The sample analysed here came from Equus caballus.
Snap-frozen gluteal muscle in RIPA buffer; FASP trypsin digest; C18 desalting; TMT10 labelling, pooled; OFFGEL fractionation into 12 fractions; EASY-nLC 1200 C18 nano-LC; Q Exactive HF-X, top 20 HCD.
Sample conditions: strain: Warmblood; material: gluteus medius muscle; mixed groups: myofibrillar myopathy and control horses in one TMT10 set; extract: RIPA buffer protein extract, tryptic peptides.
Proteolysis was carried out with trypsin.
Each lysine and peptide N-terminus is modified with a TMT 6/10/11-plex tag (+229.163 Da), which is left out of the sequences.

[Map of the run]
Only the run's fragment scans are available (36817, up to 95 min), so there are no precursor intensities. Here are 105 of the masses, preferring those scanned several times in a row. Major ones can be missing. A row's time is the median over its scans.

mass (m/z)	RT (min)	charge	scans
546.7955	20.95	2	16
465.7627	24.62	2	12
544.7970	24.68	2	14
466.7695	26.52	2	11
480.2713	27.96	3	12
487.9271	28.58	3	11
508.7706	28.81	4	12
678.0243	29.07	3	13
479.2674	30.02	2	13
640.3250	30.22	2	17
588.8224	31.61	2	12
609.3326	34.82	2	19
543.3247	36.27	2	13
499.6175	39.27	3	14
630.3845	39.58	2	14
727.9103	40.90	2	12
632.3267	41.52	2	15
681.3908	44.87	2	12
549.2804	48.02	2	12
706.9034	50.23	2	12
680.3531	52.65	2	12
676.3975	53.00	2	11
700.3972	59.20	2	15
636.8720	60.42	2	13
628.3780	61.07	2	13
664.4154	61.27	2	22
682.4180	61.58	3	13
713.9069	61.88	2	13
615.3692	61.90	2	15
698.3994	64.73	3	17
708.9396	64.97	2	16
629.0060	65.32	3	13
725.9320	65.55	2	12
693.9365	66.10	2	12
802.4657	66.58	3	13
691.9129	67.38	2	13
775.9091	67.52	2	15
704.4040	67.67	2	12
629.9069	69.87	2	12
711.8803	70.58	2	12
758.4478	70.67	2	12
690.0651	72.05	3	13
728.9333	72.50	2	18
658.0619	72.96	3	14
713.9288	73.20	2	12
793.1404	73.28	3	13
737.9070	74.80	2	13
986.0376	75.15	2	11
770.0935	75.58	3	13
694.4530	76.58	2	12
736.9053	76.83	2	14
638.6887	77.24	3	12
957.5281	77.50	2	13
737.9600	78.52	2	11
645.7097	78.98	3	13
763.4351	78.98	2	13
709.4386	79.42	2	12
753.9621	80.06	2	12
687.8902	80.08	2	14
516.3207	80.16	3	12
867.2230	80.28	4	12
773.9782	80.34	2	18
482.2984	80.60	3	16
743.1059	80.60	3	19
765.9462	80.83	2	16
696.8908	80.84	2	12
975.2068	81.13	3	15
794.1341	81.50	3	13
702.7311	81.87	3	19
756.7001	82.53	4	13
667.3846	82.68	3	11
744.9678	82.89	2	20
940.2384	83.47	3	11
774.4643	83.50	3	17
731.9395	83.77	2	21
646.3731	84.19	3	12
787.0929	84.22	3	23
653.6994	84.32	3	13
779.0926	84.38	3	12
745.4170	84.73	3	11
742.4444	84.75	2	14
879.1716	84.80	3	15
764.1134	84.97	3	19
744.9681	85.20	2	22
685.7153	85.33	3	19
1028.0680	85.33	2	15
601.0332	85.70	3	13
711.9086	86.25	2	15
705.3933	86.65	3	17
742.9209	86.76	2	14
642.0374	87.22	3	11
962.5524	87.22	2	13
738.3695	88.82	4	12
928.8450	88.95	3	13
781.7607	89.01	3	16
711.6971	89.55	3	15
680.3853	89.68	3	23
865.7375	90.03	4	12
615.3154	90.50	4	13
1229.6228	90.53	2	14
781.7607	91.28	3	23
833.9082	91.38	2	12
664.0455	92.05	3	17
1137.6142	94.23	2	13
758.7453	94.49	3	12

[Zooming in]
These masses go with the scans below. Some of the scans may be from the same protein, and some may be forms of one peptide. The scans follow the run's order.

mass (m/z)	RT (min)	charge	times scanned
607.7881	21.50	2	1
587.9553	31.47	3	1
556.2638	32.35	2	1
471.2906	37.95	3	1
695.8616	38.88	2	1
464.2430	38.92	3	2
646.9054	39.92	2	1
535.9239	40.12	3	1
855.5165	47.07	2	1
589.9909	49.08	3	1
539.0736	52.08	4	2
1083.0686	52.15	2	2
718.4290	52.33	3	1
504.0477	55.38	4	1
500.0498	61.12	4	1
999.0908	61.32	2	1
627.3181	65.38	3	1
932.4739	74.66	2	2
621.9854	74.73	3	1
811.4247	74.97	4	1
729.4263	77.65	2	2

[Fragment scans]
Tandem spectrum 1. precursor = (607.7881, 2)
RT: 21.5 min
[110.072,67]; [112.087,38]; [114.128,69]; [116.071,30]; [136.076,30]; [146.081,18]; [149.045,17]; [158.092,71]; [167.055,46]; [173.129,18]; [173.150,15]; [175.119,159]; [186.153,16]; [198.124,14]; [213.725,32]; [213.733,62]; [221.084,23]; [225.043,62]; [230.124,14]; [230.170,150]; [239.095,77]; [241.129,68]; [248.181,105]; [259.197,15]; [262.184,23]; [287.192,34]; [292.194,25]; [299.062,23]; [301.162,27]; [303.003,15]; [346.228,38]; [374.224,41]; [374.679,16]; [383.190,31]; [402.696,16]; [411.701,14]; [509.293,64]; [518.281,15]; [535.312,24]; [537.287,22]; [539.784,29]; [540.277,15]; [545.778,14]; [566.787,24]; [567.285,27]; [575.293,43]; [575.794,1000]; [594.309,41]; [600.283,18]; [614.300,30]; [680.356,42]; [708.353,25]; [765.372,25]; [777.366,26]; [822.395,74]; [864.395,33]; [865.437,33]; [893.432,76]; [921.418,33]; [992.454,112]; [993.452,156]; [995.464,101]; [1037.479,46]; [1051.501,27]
Call: GSYGNGGAM[Oxidation]R (confident, 99%)
Matched peaks: 175.119 = y1 +R, 287.192 = b1 +G, 374.224 = b2 +S, 537.287 = b3 +Y, 594.309 = b4 +G, 708.353 = b5 +N, 765.372 = b6 +G, 822.395 = b7 +G, 893.432 = b8 +A, 158.092 = y1-NH3, 614.300 = y7-CH4SO, 777.366 = y8-CH4SO, 864.395 = y9-CH4SO, 259.197 = a1, 346.228 = a2, 509.293 = a3, 680.356 = a5, 865.437 = a8, 575.794 = p-CH4SO^2, 112.087 = imm(R-NH3), 136.076 = imm(Y), 230.170 = intact tag

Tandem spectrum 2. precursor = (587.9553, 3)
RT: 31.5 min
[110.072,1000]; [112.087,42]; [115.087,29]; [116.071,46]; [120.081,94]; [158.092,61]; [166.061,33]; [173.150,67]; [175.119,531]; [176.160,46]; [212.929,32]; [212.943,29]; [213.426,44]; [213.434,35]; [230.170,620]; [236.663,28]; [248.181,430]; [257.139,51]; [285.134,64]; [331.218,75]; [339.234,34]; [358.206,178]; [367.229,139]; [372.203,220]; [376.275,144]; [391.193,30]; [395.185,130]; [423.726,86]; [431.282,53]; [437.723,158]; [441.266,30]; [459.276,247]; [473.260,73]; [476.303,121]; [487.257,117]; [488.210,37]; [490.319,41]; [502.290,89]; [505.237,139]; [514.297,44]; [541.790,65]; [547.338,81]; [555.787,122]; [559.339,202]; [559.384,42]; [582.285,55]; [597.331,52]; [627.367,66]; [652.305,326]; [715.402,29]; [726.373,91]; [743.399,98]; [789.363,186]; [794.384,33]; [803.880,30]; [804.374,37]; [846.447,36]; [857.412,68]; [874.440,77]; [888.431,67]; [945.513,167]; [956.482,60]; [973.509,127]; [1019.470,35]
Call: RNNEMVHFNTDR (confident, 99%)
Matched peaks: 175.119 = y1 +R, 391.193 = y3 +TD, 505.237 = y4 +N, 652.305 = y5 +F, 789.363 = y6 +H, 395.185 = y6^2, 888.431 = y7 +V, 1019.470 = y8 +M, 743.399 = b4, 372.203 = b4^2, 874.440 = b5 +M, 437.723 = b5^2, 973.509 = b6 +V, 487.257 = b6^2, 555.787 = b7^2 +H, 794.384 = b11^2, 158.092 = y1-NH3, 488.210 = y4-NH3, 597.331 = b3-NH3, 726.373 = b4-NH3, 857.412 = b5-NH3, 956.482 = b6-NH3, 715.402 = a4, 846.447 = a5, 945.513 = a6, 582.285 = p-NH3^3, 257.139 = internal-HF-CO, 285.134 = internal-HF, 110.072 = imm(H), 112.087 = imm(R-NH3), 120.081 = imm(F), 230.170 = intact tag

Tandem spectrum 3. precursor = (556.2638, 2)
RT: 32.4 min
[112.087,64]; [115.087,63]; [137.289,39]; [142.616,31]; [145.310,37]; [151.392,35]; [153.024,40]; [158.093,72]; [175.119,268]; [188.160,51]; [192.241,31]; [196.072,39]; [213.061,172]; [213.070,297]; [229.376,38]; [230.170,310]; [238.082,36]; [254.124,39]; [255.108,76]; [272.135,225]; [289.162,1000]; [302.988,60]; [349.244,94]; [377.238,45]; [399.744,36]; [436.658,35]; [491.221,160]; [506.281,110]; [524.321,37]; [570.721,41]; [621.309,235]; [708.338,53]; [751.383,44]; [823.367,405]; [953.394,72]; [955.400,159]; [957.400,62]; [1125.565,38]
Call: FEDSDNR (confident, 99%)
Matched peaks: 175.119 = y1 +R, 289.162 = y2 +N, 491.221 = y4 +SD, 377.238 = b1 +F, 506.281 = b2 +E, 621.309 = b3 +D, 708.338 = b4 +S, 823.367 = b5 +D, 158.093 = y1-NH3, 272.135 = y2-NH3, 349.244 = a1, 112.087 = imm(R-NH3), 230.170 = intact tag

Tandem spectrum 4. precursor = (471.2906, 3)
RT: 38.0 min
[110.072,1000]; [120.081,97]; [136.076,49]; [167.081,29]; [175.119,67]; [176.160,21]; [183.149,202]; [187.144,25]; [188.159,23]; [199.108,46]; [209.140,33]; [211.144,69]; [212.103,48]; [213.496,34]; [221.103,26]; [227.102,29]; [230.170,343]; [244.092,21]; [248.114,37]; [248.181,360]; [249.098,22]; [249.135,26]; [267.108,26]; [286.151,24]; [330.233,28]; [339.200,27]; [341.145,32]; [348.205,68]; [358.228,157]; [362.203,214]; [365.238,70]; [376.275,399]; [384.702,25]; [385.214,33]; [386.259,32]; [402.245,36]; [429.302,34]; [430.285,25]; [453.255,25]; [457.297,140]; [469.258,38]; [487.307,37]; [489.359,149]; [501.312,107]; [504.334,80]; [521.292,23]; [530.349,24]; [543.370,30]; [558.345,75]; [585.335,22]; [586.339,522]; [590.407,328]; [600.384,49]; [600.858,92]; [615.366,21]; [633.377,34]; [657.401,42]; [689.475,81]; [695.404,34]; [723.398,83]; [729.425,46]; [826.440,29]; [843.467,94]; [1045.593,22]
Call: QVEHVTIK (confident, 99%)
Matched peaks: 376.275 = y1 +K, 489.359 = y2 +I, 590.407 = y3 +T, 689.475 = y4 +V, 358.228 = b1 +Q, 457.297 = b2 +V, 586.339 = b3 +E, 723.398 = b4 +H, 362.203 = b4^2, 453.255 = b6-H2O^2, 330.233 = a1, 429.302 = a2, 558.345 = a3, 695.404 = a4, 249.098 = internal-EH-H2O, 267.108 = internal-EH, 110.072 = imm(H), 230.170 = intact tag

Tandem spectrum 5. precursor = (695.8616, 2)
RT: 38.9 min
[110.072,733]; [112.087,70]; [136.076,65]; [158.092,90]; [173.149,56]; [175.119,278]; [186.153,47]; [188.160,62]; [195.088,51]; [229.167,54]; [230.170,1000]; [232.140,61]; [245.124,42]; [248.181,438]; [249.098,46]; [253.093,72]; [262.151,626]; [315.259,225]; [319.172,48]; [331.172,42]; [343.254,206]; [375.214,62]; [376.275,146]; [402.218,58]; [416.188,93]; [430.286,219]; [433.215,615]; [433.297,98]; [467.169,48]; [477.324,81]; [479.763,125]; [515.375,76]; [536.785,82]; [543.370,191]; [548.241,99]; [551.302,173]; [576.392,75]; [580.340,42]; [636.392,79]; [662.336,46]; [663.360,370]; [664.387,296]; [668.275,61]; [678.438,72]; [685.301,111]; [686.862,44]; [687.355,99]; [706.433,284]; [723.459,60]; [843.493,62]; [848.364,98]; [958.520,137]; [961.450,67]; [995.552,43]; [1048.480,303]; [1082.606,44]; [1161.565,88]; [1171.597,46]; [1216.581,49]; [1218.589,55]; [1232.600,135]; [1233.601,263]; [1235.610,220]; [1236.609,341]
Call: ISLYHDNSGR (confident, 99%)
Matched peaks: 175.119 = y1 +R, 232.140 = y2 +G, 319.172 = y3 +S, 433.215 = y4 +N, 548.241 = y5 +D, 685.301 = y6 +H, 848.364 = y7 +Y, 961.450 = y8 +L, 1048.480 = y9 +S, 343.254 = b1 +I, 430.286 = b2 +S, 543.370 = b3 +L, 706.433 = b4 +Y, 843.493 = b5 +H, 958.520 = b6 +D, 479.763 = b6^2, 536.785 = b7^2 +N, 158.092 = y1-NH3, 416.188 = y4-NH3, 668.275 = y6-NH3, 315.259 = a1, 515.375 = a3, 678.438 = a4, 686.862 = p-H2O^2, 687.355 = p-NH3^2, 253.093 = internal-HD, 110.072 = imm(H), 112.087 = imm(R-NH3), 136.076 = imm(Y), 230.170 = intact tag

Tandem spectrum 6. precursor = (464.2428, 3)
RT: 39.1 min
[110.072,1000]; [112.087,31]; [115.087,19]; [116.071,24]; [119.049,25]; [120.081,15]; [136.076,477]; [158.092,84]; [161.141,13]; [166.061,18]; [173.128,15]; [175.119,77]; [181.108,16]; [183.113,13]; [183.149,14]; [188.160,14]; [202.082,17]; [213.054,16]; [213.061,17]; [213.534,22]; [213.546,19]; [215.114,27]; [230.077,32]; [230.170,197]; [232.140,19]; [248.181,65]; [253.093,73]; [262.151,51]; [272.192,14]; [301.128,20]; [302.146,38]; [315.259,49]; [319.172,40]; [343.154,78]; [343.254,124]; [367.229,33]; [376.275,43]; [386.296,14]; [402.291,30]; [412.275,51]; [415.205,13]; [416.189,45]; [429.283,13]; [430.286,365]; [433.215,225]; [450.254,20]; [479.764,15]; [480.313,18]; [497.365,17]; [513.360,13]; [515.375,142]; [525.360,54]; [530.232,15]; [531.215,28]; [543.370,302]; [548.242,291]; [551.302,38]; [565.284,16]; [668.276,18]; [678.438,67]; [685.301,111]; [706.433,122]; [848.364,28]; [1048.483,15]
Same neutral mass as scan 5, at another charge and at about the same time. The peaks in common include that scan's y1, y2, y3, y4, y5, y6, y7 and y9.
Call: ISLYHDNSGR (confident, 99%)
Matched peaks: 175.119 = y1 +R, 232.140 = y2 +G, 319.172 = y3 +S, 433.215 = y4 +N, 548.242 = y5 +D, 685.301 = y6 +H, 343.154 = y6^2, 848.364 = y7 +Y, 1048.483 = y9 +SL, 343.254 = b1 +I, 430.286 = b2 +S, 543.370 = b3 +L, 706.433 = b4 +Y, 479.764 = b6^2 +HD, 158.092 = y1-NH3, 215.114 = y2-NH3, 302.146 = y3-NH3, 415.205 = y4-H2O, 416.189 = y4-NH3, 530.232 = y5-H2O, 531.215 = y5-NH3, 668.276 = y6-NH3, 412.275 = b2-H2O, 525.360 = b3-H2O, 315.259 = a1, 402.291 = a2, 515.375 = a3, 678.438 = a4, 202.082 = internal-NS, 230.077 = internal-DN, 253.093 = internal-HD, 301.128 = internal-YH, 110.072 = imm(H), 112.087 = imm(R-NH3), 136.076 = imm(Y), 230.170 = intact tag

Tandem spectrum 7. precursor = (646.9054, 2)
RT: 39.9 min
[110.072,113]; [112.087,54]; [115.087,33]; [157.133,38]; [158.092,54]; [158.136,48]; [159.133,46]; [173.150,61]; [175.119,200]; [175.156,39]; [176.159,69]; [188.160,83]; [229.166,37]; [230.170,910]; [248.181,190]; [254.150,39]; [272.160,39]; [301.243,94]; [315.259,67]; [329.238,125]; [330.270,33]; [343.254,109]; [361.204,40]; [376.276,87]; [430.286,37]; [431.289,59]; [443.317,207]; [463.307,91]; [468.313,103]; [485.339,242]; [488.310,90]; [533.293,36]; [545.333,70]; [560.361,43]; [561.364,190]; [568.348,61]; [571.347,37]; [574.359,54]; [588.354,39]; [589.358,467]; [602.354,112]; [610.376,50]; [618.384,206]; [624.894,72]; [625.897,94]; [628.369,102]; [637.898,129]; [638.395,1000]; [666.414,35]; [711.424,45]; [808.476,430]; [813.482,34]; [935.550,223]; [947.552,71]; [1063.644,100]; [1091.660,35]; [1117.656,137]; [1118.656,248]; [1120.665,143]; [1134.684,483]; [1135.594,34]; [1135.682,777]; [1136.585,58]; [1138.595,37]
Call: VRPTFSK (confident, 99%)
Matched peaks: 376.276 = y1 +K, 463.307 = y2 +S, 610.376 = y3 +F, 711.424 = y4 +T, 808.476 = y5 +P, 329.238 = b1 +V, 485.339 = b2 +R, 947.552 = y6-NH3, 468.313 = b2-NH3, 666.414 = b4-NH3, 813.482 = b5-NH3, 301.243 = a1, 637.898 = p-H2O^2, 638.395 = p-NH3^2, 112.087 = imm(R-NH3), 230.170 = intact tag

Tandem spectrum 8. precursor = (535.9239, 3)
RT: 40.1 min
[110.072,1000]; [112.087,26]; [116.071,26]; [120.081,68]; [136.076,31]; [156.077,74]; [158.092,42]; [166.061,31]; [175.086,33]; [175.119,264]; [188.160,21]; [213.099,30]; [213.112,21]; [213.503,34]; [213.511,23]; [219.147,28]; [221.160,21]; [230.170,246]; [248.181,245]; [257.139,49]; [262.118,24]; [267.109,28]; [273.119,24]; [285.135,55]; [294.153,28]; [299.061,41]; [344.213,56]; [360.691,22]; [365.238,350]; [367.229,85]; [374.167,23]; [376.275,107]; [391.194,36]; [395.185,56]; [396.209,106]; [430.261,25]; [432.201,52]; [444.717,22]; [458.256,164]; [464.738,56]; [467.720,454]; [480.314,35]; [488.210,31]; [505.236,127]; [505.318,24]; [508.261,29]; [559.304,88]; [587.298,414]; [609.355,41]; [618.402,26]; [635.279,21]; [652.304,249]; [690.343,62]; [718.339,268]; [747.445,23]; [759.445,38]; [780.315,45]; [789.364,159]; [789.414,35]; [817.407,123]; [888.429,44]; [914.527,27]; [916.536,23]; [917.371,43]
Against scan 2, this peptide measures about 156.09 Da lighter. Recurring here: scan 2's y1, y3, y4, y5, y6, y6^2 and y7. Moved by the same mass: that scan's b4 to 587.298 (b3 here), b5 to 718.339 (b4 here), b6 to 817.407 (b5 here).
Call: NNEMVHFNTDR (confident, 99%)
Matched peaks: 175.119 = y1 +R, 391.194 = y3 +TD, 505.236 = y4 +N, 652.304 = y5 +F, 789.364 = y6 +H, 395.185 = y6^2, 888.429 = y7 +V, 444.717 = y7^2, 344.213 = b1 +N, 458.256 = b2 +N, 587.298 = b3 +E, 718.339 = b4 +M, 817.407 = b5 +V, 158.092 = y1-NH3, 273.119 = y2-NH3, 374.167 = y3-NH3, 488.210 = y4-NH3, 635.279 = y5-NH3, 430.261 = a2, 559.304 = a3, 690.343 = a4, 789.414 = a5, 257.139 = internal-HF-CO, 262.118 = internal-FN, 285.135 = internal-HF, 110.072 = imm(H), 112.087 = imm(R-NH3), 120.081 = imm(F), 230.170 = intact tag

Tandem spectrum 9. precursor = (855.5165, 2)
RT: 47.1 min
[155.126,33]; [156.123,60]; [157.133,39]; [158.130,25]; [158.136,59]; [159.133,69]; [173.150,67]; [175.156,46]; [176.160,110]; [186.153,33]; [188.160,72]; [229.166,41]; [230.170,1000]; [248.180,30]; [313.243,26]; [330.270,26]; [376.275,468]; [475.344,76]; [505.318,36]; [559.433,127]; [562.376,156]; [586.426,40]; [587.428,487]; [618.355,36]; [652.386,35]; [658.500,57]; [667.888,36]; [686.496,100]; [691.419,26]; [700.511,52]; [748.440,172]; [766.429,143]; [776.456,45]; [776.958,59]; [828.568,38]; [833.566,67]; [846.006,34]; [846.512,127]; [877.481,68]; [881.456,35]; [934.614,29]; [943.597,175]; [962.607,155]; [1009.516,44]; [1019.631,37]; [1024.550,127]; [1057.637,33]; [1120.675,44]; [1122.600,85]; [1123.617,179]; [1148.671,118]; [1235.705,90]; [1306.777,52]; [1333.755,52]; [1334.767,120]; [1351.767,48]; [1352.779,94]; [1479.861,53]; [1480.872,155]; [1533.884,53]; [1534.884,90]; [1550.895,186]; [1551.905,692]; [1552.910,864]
Call: KVFEGESVK (confident, 99%)
Matched peaks: 376.275 = y1 +K, 475.344 = y2 +V, 562.376 = y3 +S, 691.419 = y4 +E, 748.440 = y5 +G, 877.481 = y6 +E, 1024.550 = y7 +F, 1123.617 = y8 +V, 587.428 = b1 +K, 686.496 = b2 +V, 833.566 = b3 +F, 962.607 = b4 +E, 1019.631 = b5 +G, 1148.671 = b6 +E, 1235.705 = b7 +S, 618.355 = b7^2, 1334.767 = b8 +V, 667.888 = b8^2, 559.433 = a1, 658.500 = a2, 934.614 = a4, 1120.675 = a6, 1306.777 = a8, 846.512 = p-H2O^2, 230.170 = intact tag

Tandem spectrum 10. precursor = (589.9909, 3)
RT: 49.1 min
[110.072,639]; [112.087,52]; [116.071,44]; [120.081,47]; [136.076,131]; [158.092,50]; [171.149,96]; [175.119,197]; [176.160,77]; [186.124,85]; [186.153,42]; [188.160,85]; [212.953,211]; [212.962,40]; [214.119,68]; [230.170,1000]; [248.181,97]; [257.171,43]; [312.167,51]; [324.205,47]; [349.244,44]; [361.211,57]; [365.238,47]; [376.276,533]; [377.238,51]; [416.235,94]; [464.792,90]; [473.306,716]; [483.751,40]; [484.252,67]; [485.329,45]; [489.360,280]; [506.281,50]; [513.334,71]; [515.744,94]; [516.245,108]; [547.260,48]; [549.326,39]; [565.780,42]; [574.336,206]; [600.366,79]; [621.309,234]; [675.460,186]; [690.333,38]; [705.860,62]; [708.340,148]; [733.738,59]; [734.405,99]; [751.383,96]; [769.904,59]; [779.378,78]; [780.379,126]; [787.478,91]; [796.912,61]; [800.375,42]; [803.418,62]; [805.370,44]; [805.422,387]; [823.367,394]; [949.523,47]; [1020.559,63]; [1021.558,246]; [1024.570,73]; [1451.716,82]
Compared with scan 3, the neutral mass is about 656.44 Da heavier. Shared peaks include scan 3's b1, b2, b3, b4 and b5.
Call: FEDSDNRSVLK (confident, 99%)
Matched peaks: 376.276 = y1 +K, 489.360 = y2 +L, 675.460 = y4 +SV, 473.306 = y6^2 +NR, 574.336 = y8^2 +SD, 377.238 = b1 +F, 506.281 = b2 +E, 621.309 = b3 +D, 708.340 = b4 +S, 823.367 = b5 +D, 547.260 = b7^2 +NR, 464.792 = y6-NH3^2, 690.333 = b4-H2O, 349.244 = a1, 112.087 = imm(R-NH3), 120.081 = imm(F), 230.170 = intact tag

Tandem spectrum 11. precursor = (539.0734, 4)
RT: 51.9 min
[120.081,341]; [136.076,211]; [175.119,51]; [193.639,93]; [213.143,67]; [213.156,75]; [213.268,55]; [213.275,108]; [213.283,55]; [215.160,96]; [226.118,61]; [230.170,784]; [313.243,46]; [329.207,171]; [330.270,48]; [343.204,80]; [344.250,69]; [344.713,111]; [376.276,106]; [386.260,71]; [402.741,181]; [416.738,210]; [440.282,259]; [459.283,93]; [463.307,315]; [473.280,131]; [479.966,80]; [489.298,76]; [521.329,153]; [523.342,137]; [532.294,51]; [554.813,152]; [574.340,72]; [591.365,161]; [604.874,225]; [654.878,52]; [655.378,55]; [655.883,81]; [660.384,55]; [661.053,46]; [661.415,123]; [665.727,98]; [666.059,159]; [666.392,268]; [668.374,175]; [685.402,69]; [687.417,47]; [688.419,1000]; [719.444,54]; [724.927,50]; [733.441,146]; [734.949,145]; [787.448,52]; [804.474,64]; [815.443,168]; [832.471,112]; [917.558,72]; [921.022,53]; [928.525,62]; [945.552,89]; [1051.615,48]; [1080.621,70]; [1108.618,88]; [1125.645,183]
Call: RAPMFIYKPQSK (confident, 99%)
Matched peaks: 376.276 = y1 +K, 463.307 = y2 +S, 591.365 = y3 +Q, 688.419 = y4 +P, 344.713 = y4^2, 523.342 = y5^2 +K, 604.874 = y6^2 +Y, 661.415 = y7^2 +I, 734.949 = y8^2 +F, 193.639 = b1^2 +R, 685.402 = b4 +APM, 343.204 = b4^2, 832.471 = b5 +F, 416.738 = b5^2, 945.552 = b6 +I, 473.280 = b6^2, 1108.618 = b7 +Y, 554.813 = b7^2, 733.441 = b8^2 +K, 489.298 = b8^3, 574.340 = y3-NH3, 440.282 = b2-NH3, 668.374 = b4-NH3, 815.443 = b5-NH3, 928.525 = b6-NH3, 724.927 = b8-NH3^2, 804.474 = a5, 917.558 = a6, 1080.621 = a7, 226.118 = internal-PQ, 521.329 = internal-YK, 120.081 = imm(F), 136.076 = imm(Y), 230.170 = intact tag

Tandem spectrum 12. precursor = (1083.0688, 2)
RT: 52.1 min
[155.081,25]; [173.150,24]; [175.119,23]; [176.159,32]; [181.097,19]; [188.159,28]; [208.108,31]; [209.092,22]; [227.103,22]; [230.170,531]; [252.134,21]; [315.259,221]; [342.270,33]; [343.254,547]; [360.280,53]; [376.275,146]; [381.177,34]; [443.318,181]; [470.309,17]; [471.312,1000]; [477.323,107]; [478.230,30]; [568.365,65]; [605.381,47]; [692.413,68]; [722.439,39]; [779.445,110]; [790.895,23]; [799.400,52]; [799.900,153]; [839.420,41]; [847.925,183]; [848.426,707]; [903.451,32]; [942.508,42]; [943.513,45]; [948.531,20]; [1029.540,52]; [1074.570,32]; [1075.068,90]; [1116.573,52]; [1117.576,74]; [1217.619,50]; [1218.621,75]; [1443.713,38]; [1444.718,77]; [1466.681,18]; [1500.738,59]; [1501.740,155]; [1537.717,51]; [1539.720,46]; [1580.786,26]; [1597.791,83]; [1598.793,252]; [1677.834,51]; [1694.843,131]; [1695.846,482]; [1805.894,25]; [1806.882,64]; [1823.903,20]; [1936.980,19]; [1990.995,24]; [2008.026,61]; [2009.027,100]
Call: LQPPGPETSSYSSQTK (confident, 99%)
Matched peaks: 376.275 = y1 +K, 477.323 = y2 +T, 605.381 = y3 +Q, 692.413 = y4 +S, 779.445 = y5 +S, 942.508 = y6 +Y, 1029.540 = y7 +S, 1116.573 = y8 +S, 1217.619 = y9 +T, 1443.713 = y11 +PE, 1500.738 = y12 +G, 1597.791 = y13 +P, 799.400 = y13^2, 1694.843 = y14 +P, 847.925 = y14^2, 343.254 = b1 +L, 471.312 = b2 +Q, 568.365 = b3 +P, 722.439 = b5 +PG, 948.531 = b7 +PE, 315.259 = a1, 443.318 = a2, 1074.570 = p-NH3^2, 155.081 = internal-PG, 209.092 = internal-PE-H2O, 227.103 = internal-PE, 252.134 = internal-PPG, 381.177 = internal-PGPE, 478.230 = internal-PPGPE, 230.170 = intact tag, 943.513 = y6 isotope, 1218.621 = y9 isotope

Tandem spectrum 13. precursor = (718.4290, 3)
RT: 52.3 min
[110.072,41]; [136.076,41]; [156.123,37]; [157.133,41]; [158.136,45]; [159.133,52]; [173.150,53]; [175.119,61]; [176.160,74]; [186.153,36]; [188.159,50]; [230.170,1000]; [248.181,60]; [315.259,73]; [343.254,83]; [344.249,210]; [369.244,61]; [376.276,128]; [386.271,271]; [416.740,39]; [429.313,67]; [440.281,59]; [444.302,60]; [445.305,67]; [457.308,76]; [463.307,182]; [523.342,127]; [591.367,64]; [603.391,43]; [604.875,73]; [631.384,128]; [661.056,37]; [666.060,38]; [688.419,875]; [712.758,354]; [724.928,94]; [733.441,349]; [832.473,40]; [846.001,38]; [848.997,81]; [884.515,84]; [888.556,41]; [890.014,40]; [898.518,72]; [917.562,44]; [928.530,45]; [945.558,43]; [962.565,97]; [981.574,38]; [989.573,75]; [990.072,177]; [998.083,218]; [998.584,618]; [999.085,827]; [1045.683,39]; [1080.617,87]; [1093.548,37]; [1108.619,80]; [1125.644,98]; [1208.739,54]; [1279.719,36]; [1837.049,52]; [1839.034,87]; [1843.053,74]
Same neutral mass as scan 11, in a different charge state and at about the same time. Shared peaks include that scan's b7, b8^2, y1, y2, y3, y4, y5^2 and y6^2.
Call: RAPMFIYKPQSK (confident, 99%)
Matched peaks: 376.276 = y1 +K, 463.307 = y2 +S, 591.367 = y3 +Q, 688.419 = y4 +P, 1045.683 = y5 +K, 523.342 = y5^2, 1208.739 = y6 +Y, 604.875 = y6^2, 848.997 = y10^2, 884.515 = y11^2 +A, 386.271 = b1 +R, 457.308 = b2 +A, 832.473 = b5 +PMF, 416.740 = b5^2, 945.558 = b6 +I, 1108.619 = b7 +Y, 733.441 = b8^2 +K, 846.001 = b10^2 +PQ, 440.281 = b2-NH3, 928.530 = b6-NH3, 724.928 = b8-NH3^2, 429.313 = a2, 917.562 = a6, 1080.617 = a7, 712.758 = p-NH3^3, 136.076 = imm(Y), 230.170 = intact tag

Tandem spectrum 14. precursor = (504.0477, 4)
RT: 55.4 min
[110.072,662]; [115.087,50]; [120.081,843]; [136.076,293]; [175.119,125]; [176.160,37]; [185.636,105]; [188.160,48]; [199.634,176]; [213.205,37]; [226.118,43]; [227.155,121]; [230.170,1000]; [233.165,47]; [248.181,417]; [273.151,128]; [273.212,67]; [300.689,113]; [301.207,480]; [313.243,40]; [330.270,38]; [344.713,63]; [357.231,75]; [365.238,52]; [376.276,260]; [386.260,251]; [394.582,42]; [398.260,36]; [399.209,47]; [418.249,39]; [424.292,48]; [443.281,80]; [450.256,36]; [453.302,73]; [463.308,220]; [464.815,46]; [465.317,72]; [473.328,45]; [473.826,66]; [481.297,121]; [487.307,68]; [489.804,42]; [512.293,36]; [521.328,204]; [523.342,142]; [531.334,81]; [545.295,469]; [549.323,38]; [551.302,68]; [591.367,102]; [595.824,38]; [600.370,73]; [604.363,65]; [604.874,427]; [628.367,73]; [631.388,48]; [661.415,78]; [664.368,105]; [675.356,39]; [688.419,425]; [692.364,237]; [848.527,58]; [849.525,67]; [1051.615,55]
Relative to scan 11, this peptide measures about 140.10 Da lighter. The peaks in common include scan 11's y1, y2, y3, y4, y4^2, y5^2, y6^2 and y7^2. Shifted by that mass: that scan's b4 to 545.295 (b3 here), b5 to 692.364 (b4 here).
Call: APM[Oxidation]FIYKPQSK (confident, 99%)
Matched peaks: 376.276 = y1 +K, 463.308 = y2 +S, 591.367 = y3 +Q, 688.419 = y4 +P, 344.713 = y4^2, 523.342 = y5^2 +K, 604.874 = y6^2 +Y, 661.415 = y7^2 +I, 301.207 = b1 +A, 398.260 = b2 +P, 545.295 = b3 +M[Oxidation], 692.364 = b4 +F, 481.297 = b3-CH4SO, 628.367 = b4-CH4SO, 273.212 = a1, 664.368 = a4, 226.118 = internal-PQ, 521.328 = internal-YK, 120.081 = imm(F), 136.076 = imm(Y), 230.170 = intact tag

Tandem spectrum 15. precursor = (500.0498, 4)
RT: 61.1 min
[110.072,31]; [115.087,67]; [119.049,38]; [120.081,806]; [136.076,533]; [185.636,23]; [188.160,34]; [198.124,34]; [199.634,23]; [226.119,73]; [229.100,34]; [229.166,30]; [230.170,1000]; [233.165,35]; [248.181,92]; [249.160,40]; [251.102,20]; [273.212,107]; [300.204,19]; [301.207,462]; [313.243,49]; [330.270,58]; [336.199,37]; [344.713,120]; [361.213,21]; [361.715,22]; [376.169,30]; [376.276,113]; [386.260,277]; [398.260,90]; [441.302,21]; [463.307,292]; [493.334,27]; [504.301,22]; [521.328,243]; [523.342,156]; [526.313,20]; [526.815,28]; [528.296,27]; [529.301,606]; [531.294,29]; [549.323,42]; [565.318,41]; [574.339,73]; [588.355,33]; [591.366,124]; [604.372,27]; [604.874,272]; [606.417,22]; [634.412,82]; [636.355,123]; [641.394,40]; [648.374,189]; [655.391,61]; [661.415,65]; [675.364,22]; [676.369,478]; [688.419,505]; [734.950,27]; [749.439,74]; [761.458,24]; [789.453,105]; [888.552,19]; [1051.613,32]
Against scan 14, this peptide measures about 15.99 Da lighter. The peaks in common include that scan's y1, y2, y3, y4, y4^2, y5^2, y6^2 and y7^2. Moved by the same mass: scan 14's b3 to 529.301, b4 to 676.369.
Call: APMFIYKPQSK (confident, 99%)
Matched peaks: 376.276 = y1 +K, 463.307 = y2 +S, 591.366 = y3 +Q, 688.419 = y4 +P, 344.713 = y4^2, 523.342 = y5^2 +K, 604.874 = y6^2 +Y, 661.415 = y7^2 +I, 734.950 = y8^2 +F, 301.207 = b1 +A, 398.260 = b2 +P, 529.301 = b3 +M, 676.369 = b4 +F, 789.453 = b5 +I, 655.391 = b7^2 +YK, 574.339 = y3-NH3, 336.199 = y4-NH3^2, 273.212 = a1, 648.374 = a4, 761.458 = a5, 198.124 = internal-PQ-CO, 226.119 = internal-PQ, 229.100 = internal-PM, 376.169 = internal-PMF, 493.334 = internal-YK-CO, 521.328 = internal-YK, 634.412 = internal-IYK, 120.081 = imm(F), 136.076 = imm(Y), 230.170 = intact tag

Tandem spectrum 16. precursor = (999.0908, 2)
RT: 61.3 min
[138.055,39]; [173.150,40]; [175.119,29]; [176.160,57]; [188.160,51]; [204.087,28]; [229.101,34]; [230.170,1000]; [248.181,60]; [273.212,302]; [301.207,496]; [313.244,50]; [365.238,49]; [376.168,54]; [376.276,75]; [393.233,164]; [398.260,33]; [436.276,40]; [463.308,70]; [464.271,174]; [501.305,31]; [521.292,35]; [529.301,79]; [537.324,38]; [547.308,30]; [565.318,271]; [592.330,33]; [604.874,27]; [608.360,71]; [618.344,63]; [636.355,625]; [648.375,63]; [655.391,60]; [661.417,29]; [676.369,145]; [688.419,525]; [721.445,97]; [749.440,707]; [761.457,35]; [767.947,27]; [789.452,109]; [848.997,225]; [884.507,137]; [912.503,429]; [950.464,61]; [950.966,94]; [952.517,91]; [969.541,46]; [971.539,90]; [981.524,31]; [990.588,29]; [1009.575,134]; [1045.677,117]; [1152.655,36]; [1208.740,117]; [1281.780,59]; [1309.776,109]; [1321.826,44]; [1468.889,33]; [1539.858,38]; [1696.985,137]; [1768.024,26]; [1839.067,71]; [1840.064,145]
Same neutral mass as scan 15, in a different charge state and at about the same time. The peaks in common include that scan's b4, b5, b7^2, y1, y2, y4, y6^2 and y7^2.
Call: APMFIYKPQSK (confident, 99%)
Matched peaks: 376.276 = y1 +K, 463.308 = y2 +S, 688.419 = y4 +PQ, 1045.677 = y5 +K, 1208.740 = y6 +Y, 604.874 = y6^2, 1321.826 = y7 +I, 661.417 = y7^2, 1468.889 = y8 +F, 1696.985 = y10 +PM, 848.997 = y10^2, 301.207 = b1 +A, 398.260 = b2 +P, 529.301 = b3 +M, 676.369 = b4 +F, 789.452 = b5 +I, 952.517 = b6 +Y, 1309.776 = b7 +K, 655.391 = b7^2, 767.947 = b9^2 +PQ, 273.212 = a1, 501.305 = a3, 648.375 = a4, 761.457 = a5, 1281.780 = a7, 990.588 = p-NH3^2, 376.168 = internal-PMF, 1009.575 = internal-PMFIYK, 230.170 = intact tag

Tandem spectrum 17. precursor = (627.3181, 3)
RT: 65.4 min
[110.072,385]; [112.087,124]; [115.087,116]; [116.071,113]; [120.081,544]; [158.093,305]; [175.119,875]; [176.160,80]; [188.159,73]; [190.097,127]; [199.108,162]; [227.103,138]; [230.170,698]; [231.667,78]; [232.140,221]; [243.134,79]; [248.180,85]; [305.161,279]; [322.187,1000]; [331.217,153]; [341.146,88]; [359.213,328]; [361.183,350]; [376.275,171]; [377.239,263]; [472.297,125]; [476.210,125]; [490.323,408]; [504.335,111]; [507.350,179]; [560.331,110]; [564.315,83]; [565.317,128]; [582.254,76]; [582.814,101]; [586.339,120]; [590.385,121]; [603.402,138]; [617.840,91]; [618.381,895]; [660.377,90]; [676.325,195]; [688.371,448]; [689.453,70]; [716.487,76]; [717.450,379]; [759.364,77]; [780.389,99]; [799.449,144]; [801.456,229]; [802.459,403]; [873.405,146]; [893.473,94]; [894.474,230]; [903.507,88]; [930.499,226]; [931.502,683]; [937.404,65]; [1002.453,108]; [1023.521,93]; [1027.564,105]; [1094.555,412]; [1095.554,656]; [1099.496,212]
Call: FIQVPENM[Oxidation]SIDEGR (confident, 99%)
Matched peaks: 175.119 = y1 +R, 232.140 = y2 +G, 361.183 = y3 +E, 476.210 = y4 +D, 676.325 = y6 +SI, 937.404 = y8 +NM[Oxidation], 582.254 = y10^2 +PE, 377.239 = b1 +F, 490.323 = b2 +I, 618.381 = b3 +Q, 717.450 = b4 +V, 158.093 = y1-NH3, 759.364 = y7-CH4SO, 873.405 = y8-CH4SO, 1002.453 = y9-CH4SO, 1099.496 = y10-CH4SO, 590.385 = a3, 689.453 = a4, 341.146 = internal-PEN, 112.087 = imm(R-NH3), 120.081 = imm(F), 230.170 = intact tag
Probably co-isolated: ELSELEFR [z=2] - 322.187 = y2, 472.297 = b2, 564.315 = y4, 688.371 = b4, 780.389 = y6, 801.456 = b5, 893.473 = y7, 930.499 = b6

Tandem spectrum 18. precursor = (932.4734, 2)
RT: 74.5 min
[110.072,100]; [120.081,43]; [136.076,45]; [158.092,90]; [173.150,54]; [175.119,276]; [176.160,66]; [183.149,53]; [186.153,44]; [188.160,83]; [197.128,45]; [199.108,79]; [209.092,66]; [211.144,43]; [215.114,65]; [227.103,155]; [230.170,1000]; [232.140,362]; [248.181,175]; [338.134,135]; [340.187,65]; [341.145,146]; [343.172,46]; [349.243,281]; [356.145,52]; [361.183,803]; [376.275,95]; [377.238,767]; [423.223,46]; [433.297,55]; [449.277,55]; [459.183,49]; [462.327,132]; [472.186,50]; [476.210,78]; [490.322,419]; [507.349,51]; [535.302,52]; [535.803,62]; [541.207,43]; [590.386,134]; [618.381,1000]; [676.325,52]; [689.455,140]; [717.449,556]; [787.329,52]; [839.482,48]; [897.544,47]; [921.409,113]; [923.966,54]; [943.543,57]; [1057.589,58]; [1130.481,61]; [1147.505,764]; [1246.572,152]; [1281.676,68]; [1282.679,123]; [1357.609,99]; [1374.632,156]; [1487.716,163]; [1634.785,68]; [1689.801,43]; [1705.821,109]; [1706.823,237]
Compared with scan 17, this peptide measures about 16.00 Da lighter. Recurring here: that scan's b2, b3, b4, y1, y2, y3, y4 and y6. Moved by the same mass: scan 17's y8 to 921.409.
Call: FIQVPENMSIDEGR (confident, 99%)
Matched peaks: 175.119 = y1 +R, 232.140 = y2 +G, 361.183 = y3 +E, 476.210 = y4 +D, 676.325 = y6 +SI, 921.409 = y8 +NM, 1147.505 = y10 +PE, 1246.572 = y11 +V, 1374.632 = y12 +Q, 1487.716 = y13 +I, 377.238 = b1 +F, 490.322 = b2 +I, 618.381 = b3 +Q, 717.449 = b4 +V, 943.543 = b6 +PE, 1057.589 = b7 +N, 158.092 = y1-NH3, 215.114 = y2-NH3, 343.172 = y3-H2O, 459.183 = y4-NH3, 1130.481 = y10-NH3, 1357.609 = y12-NH3, 349.243 = a1, 462.327 = a2, 590.386 = a3, 689.455 = a4, 923.966 = p-NH3^2, 197.128 = internal-VP, 199.108 = internal-PE-CO, 209.092 = internal-PE-H2O, 227.103 = internal-PE, 341.145 = internal-PEN, 472.186 = internal-PENM, 120.081 = imm(F), 230.170 = intact tag

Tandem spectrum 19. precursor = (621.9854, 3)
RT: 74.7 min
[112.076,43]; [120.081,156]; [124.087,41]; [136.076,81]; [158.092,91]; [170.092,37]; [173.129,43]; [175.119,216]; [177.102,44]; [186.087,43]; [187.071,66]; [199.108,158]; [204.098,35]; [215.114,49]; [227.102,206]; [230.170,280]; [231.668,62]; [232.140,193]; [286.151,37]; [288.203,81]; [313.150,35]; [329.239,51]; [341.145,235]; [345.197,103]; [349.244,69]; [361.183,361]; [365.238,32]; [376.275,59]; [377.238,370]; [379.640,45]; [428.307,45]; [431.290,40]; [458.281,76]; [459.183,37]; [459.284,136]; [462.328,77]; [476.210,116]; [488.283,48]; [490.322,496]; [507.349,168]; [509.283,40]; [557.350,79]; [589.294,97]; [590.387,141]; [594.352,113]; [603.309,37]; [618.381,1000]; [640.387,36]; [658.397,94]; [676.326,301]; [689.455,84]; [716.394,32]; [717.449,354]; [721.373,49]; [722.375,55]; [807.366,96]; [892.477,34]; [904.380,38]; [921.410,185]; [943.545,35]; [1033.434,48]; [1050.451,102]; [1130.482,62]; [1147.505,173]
The same neutral mass as scan 18, at another charge and at about the same time. Shared peaks include scan 18's b6, y1, y2, y3, y4, y6, y8 and y10.
Call: FIQVPENMSIDEGR (confident, 99%)
Matched peaks: 175.119 = y1 +R, 232.140 = y2 +G, 361.183 = y3 +E, 476.210 = y4 +D, 589.294 = y5 +I, 676.326 = y6 +S, 807.366 = y7 +M, 921.410 = y8 +N, 1050.451 = y9 +E, 1147.505 = y10 +P, 377.238 = b1 +F, 490.322 = b2 +I, 618.381 = b3 +Q, 717.449 = b4 +V, 943.545 = b6 +PE, 158.092 = y1-NH3, 215.114 = y2-NH3, 459.183 = y4-NH3, 904.380 = y8-NH3, 1033.434 = y9-NH3, 1130.482 = y10-NH3, 349.244 = a1, 462.328 = a2, 590.387 = a3, 689.455 = a4, 187.071 = internal-EG, 199.108 = internal-PE-CO, 227.102 = internal-PE, 341.145 = internal-PEN, 120.081 = imm(F), 230.170 = intact tag

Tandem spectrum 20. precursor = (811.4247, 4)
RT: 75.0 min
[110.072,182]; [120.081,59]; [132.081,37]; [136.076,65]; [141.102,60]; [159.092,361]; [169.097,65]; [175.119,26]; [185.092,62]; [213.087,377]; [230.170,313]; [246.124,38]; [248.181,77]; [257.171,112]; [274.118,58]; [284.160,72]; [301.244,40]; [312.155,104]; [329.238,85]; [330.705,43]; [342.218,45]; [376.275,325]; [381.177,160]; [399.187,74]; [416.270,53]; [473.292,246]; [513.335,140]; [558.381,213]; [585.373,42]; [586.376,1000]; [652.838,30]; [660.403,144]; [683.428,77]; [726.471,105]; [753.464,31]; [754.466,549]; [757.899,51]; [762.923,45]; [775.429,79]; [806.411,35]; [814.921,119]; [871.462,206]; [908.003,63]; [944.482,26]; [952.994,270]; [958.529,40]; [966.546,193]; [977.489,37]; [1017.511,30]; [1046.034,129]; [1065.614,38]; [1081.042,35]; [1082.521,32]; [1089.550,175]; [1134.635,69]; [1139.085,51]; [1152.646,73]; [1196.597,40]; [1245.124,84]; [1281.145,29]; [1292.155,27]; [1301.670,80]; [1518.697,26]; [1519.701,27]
Call: VSGLPAPDVSWYLNGRPVQSDDFHK (confident, 99%)
Matched peaks: 376.275 = y1 +K, 513.335 = y2 +H, 257.171 = y2^2, 660.403 = y3 +F, 330.705 = y3^2, 775.429 = y4 +D, 977.489 = y6 +SD, 1301.670 = y9 +PVQ, 757.899 = y11^2 +GR, 814.921 = y12^2 +N, 871.462 = y13^2 +L, 952.994 = y14^2 +Y, 1046.034 = y15^2 +W, 1089.550 = y16^2 +S, 1139.085 = y17^2 +V, 1196.597 = y18^2 +D, 1245.124 = y19^2 +P, 329.238 = b1 +V, 416.270 = b2 +S, 473.292 = b3 +G, 586.376 = b4 +L, 683.428 = b5 +P, 754.466 = b6 +A, 966.546 = b8 +PD, 1065.614 = b9 +V, 1152.646 = b10 +S, 1292.155 = b22^2, 806.411 = y12-NH3^2, 944.482 = y14-NH3^2, 1081.042 = y16-NH3^2, 1134.635 = b10-H2O, 301.244 = a1, 558.381 = a4, 726.471 = a6, 141.102 = internal-PA-CO, 169.097 = internal-PA, 185.092 = internal-PD-CO, 213.087 = internal-PD, 246.124 = internal-SW-CO, 274.118 = internal-SW, 312.155 = internal-PDV, 381.177 = internal-PAPD, 399.187 = internal-PDVS, 110.072 = imm(H), 120.081 = imm(F), 136.076 = imm(Y), 159.092 = imm(W), 230.170 = intact tag

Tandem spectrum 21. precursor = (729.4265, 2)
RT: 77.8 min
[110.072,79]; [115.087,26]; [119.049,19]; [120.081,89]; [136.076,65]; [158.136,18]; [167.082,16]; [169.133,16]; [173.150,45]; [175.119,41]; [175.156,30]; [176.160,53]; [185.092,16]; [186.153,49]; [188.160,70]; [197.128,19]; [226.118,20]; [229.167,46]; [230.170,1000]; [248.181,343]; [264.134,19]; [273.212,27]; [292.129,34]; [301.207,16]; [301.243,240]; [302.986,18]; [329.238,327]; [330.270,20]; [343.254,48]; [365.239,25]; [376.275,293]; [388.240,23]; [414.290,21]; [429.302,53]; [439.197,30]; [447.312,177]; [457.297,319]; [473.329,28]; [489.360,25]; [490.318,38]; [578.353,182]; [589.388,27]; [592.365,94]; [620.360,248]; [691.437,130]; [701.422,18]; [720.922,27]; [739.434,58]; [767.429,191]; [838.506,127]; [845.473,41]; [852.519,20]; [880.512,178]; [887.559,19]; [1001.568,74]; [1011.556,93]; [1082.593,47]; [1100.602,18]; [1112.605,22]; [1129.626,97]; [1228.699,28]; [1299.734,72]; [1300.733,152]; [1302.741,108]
Call: VQYFLMAK (confident, 99%)
Matched peaks: 376.275 = y1 +K, 447.312 = y2 +A, 578.353 = y3 +M, 691.437 = y4 +L, 838.506 = y5 +F, 1001.568 = y6 +Y, 1129.626 = y7 +Q, 329.238 = b1 +V, 457.297 = b2 +Q, 620.360 = b3 +Y, 767.429 = b4 +F, 880.512 = b5 +L, 1011.556 = b6 +M, 1082.593 = b7 +A, 1112.605 = y7-NH3, 301.243 = a1, 429.302 = a2, 592.365 = a3, 739.434 = a4, 852.519 = a5, 720.922 = p-NH3^2, 264.134 = internal-QY-CO, 292.129 = internal-QY, 439.197 = internal-QYF, 120.081 = imm(F), 136.076 = imm(Y), 230.170 = intact tag

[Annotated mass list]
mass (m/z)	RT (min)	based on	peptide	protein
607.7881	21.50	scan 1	GSYGNGGAM[Oxidation]R	ADPRS
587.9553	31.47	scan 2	RNNEMVHFNTDR	MYOT
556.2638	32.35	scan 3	FEDSDNR	CA1
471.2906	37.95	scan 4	QVEHVTIK	FBXO30
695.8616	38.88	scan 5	ISLYHDNSGR	MYOT
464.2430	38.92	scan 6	ISLYHDNSGR	MYOT
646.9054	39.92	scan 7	VRPTFSK	MYOT
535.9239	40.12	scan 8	NNEMVHFNTDR	MYOT
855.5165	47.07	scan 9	KVFEGESVK	MYOT
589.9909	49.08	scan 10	FEDSDNRSVLK	CA1
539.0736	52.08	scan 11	RAPMFIYKPQSK	MYOT
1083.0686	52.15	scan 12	LQPPGPETSSYSSQTK	MYOT
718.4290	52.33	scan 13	RAPMFIYKPQSK	MYOT
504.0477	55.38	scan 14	APM[Oxidation]FIYKPQSK	MYOT
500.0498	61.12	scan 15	APMFIYKPQSK	MYOT
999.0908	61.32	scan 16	APMFIYKPQSK	MYOT
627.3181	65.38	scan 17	FIQVPENM[Oxidation]SIDEGR	MYOT
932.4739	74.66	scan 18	FIQVPENMSIDEGR	MYOT
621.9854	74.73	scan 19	FIQVPENMSIDEGR	MYOT
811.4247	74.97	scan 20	VSGLPAPDVSWYLNGRPVQSDDFHK	MYOT
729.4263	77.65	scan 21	VQYFLMAK	FBXO30

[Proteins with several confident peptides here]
- Scans 2, 5, 6, 7, 8, 9, 11, 12, 13, 14, 15, 16, 17, 18, 19 and 20: 10 peptides of Myotilin (MYOT, A0A9L0SLA5). These scans cover residues 331-346, 562-575, 583-607, 657-677, 694-715 and 766-772 of its 808 residues.
- Scans 3 and 10: 2 peptides of Carbonic anhydrase 1 (CA1, P00917). These scans cover residues 71-81 of its 261 residues.
- Scans 4 and 21: 2 peptides of F-box only protein 30 (FBXO30, A0A9L0TE29). These scans cover residues 817-824 and 937-944 of its 976 residues.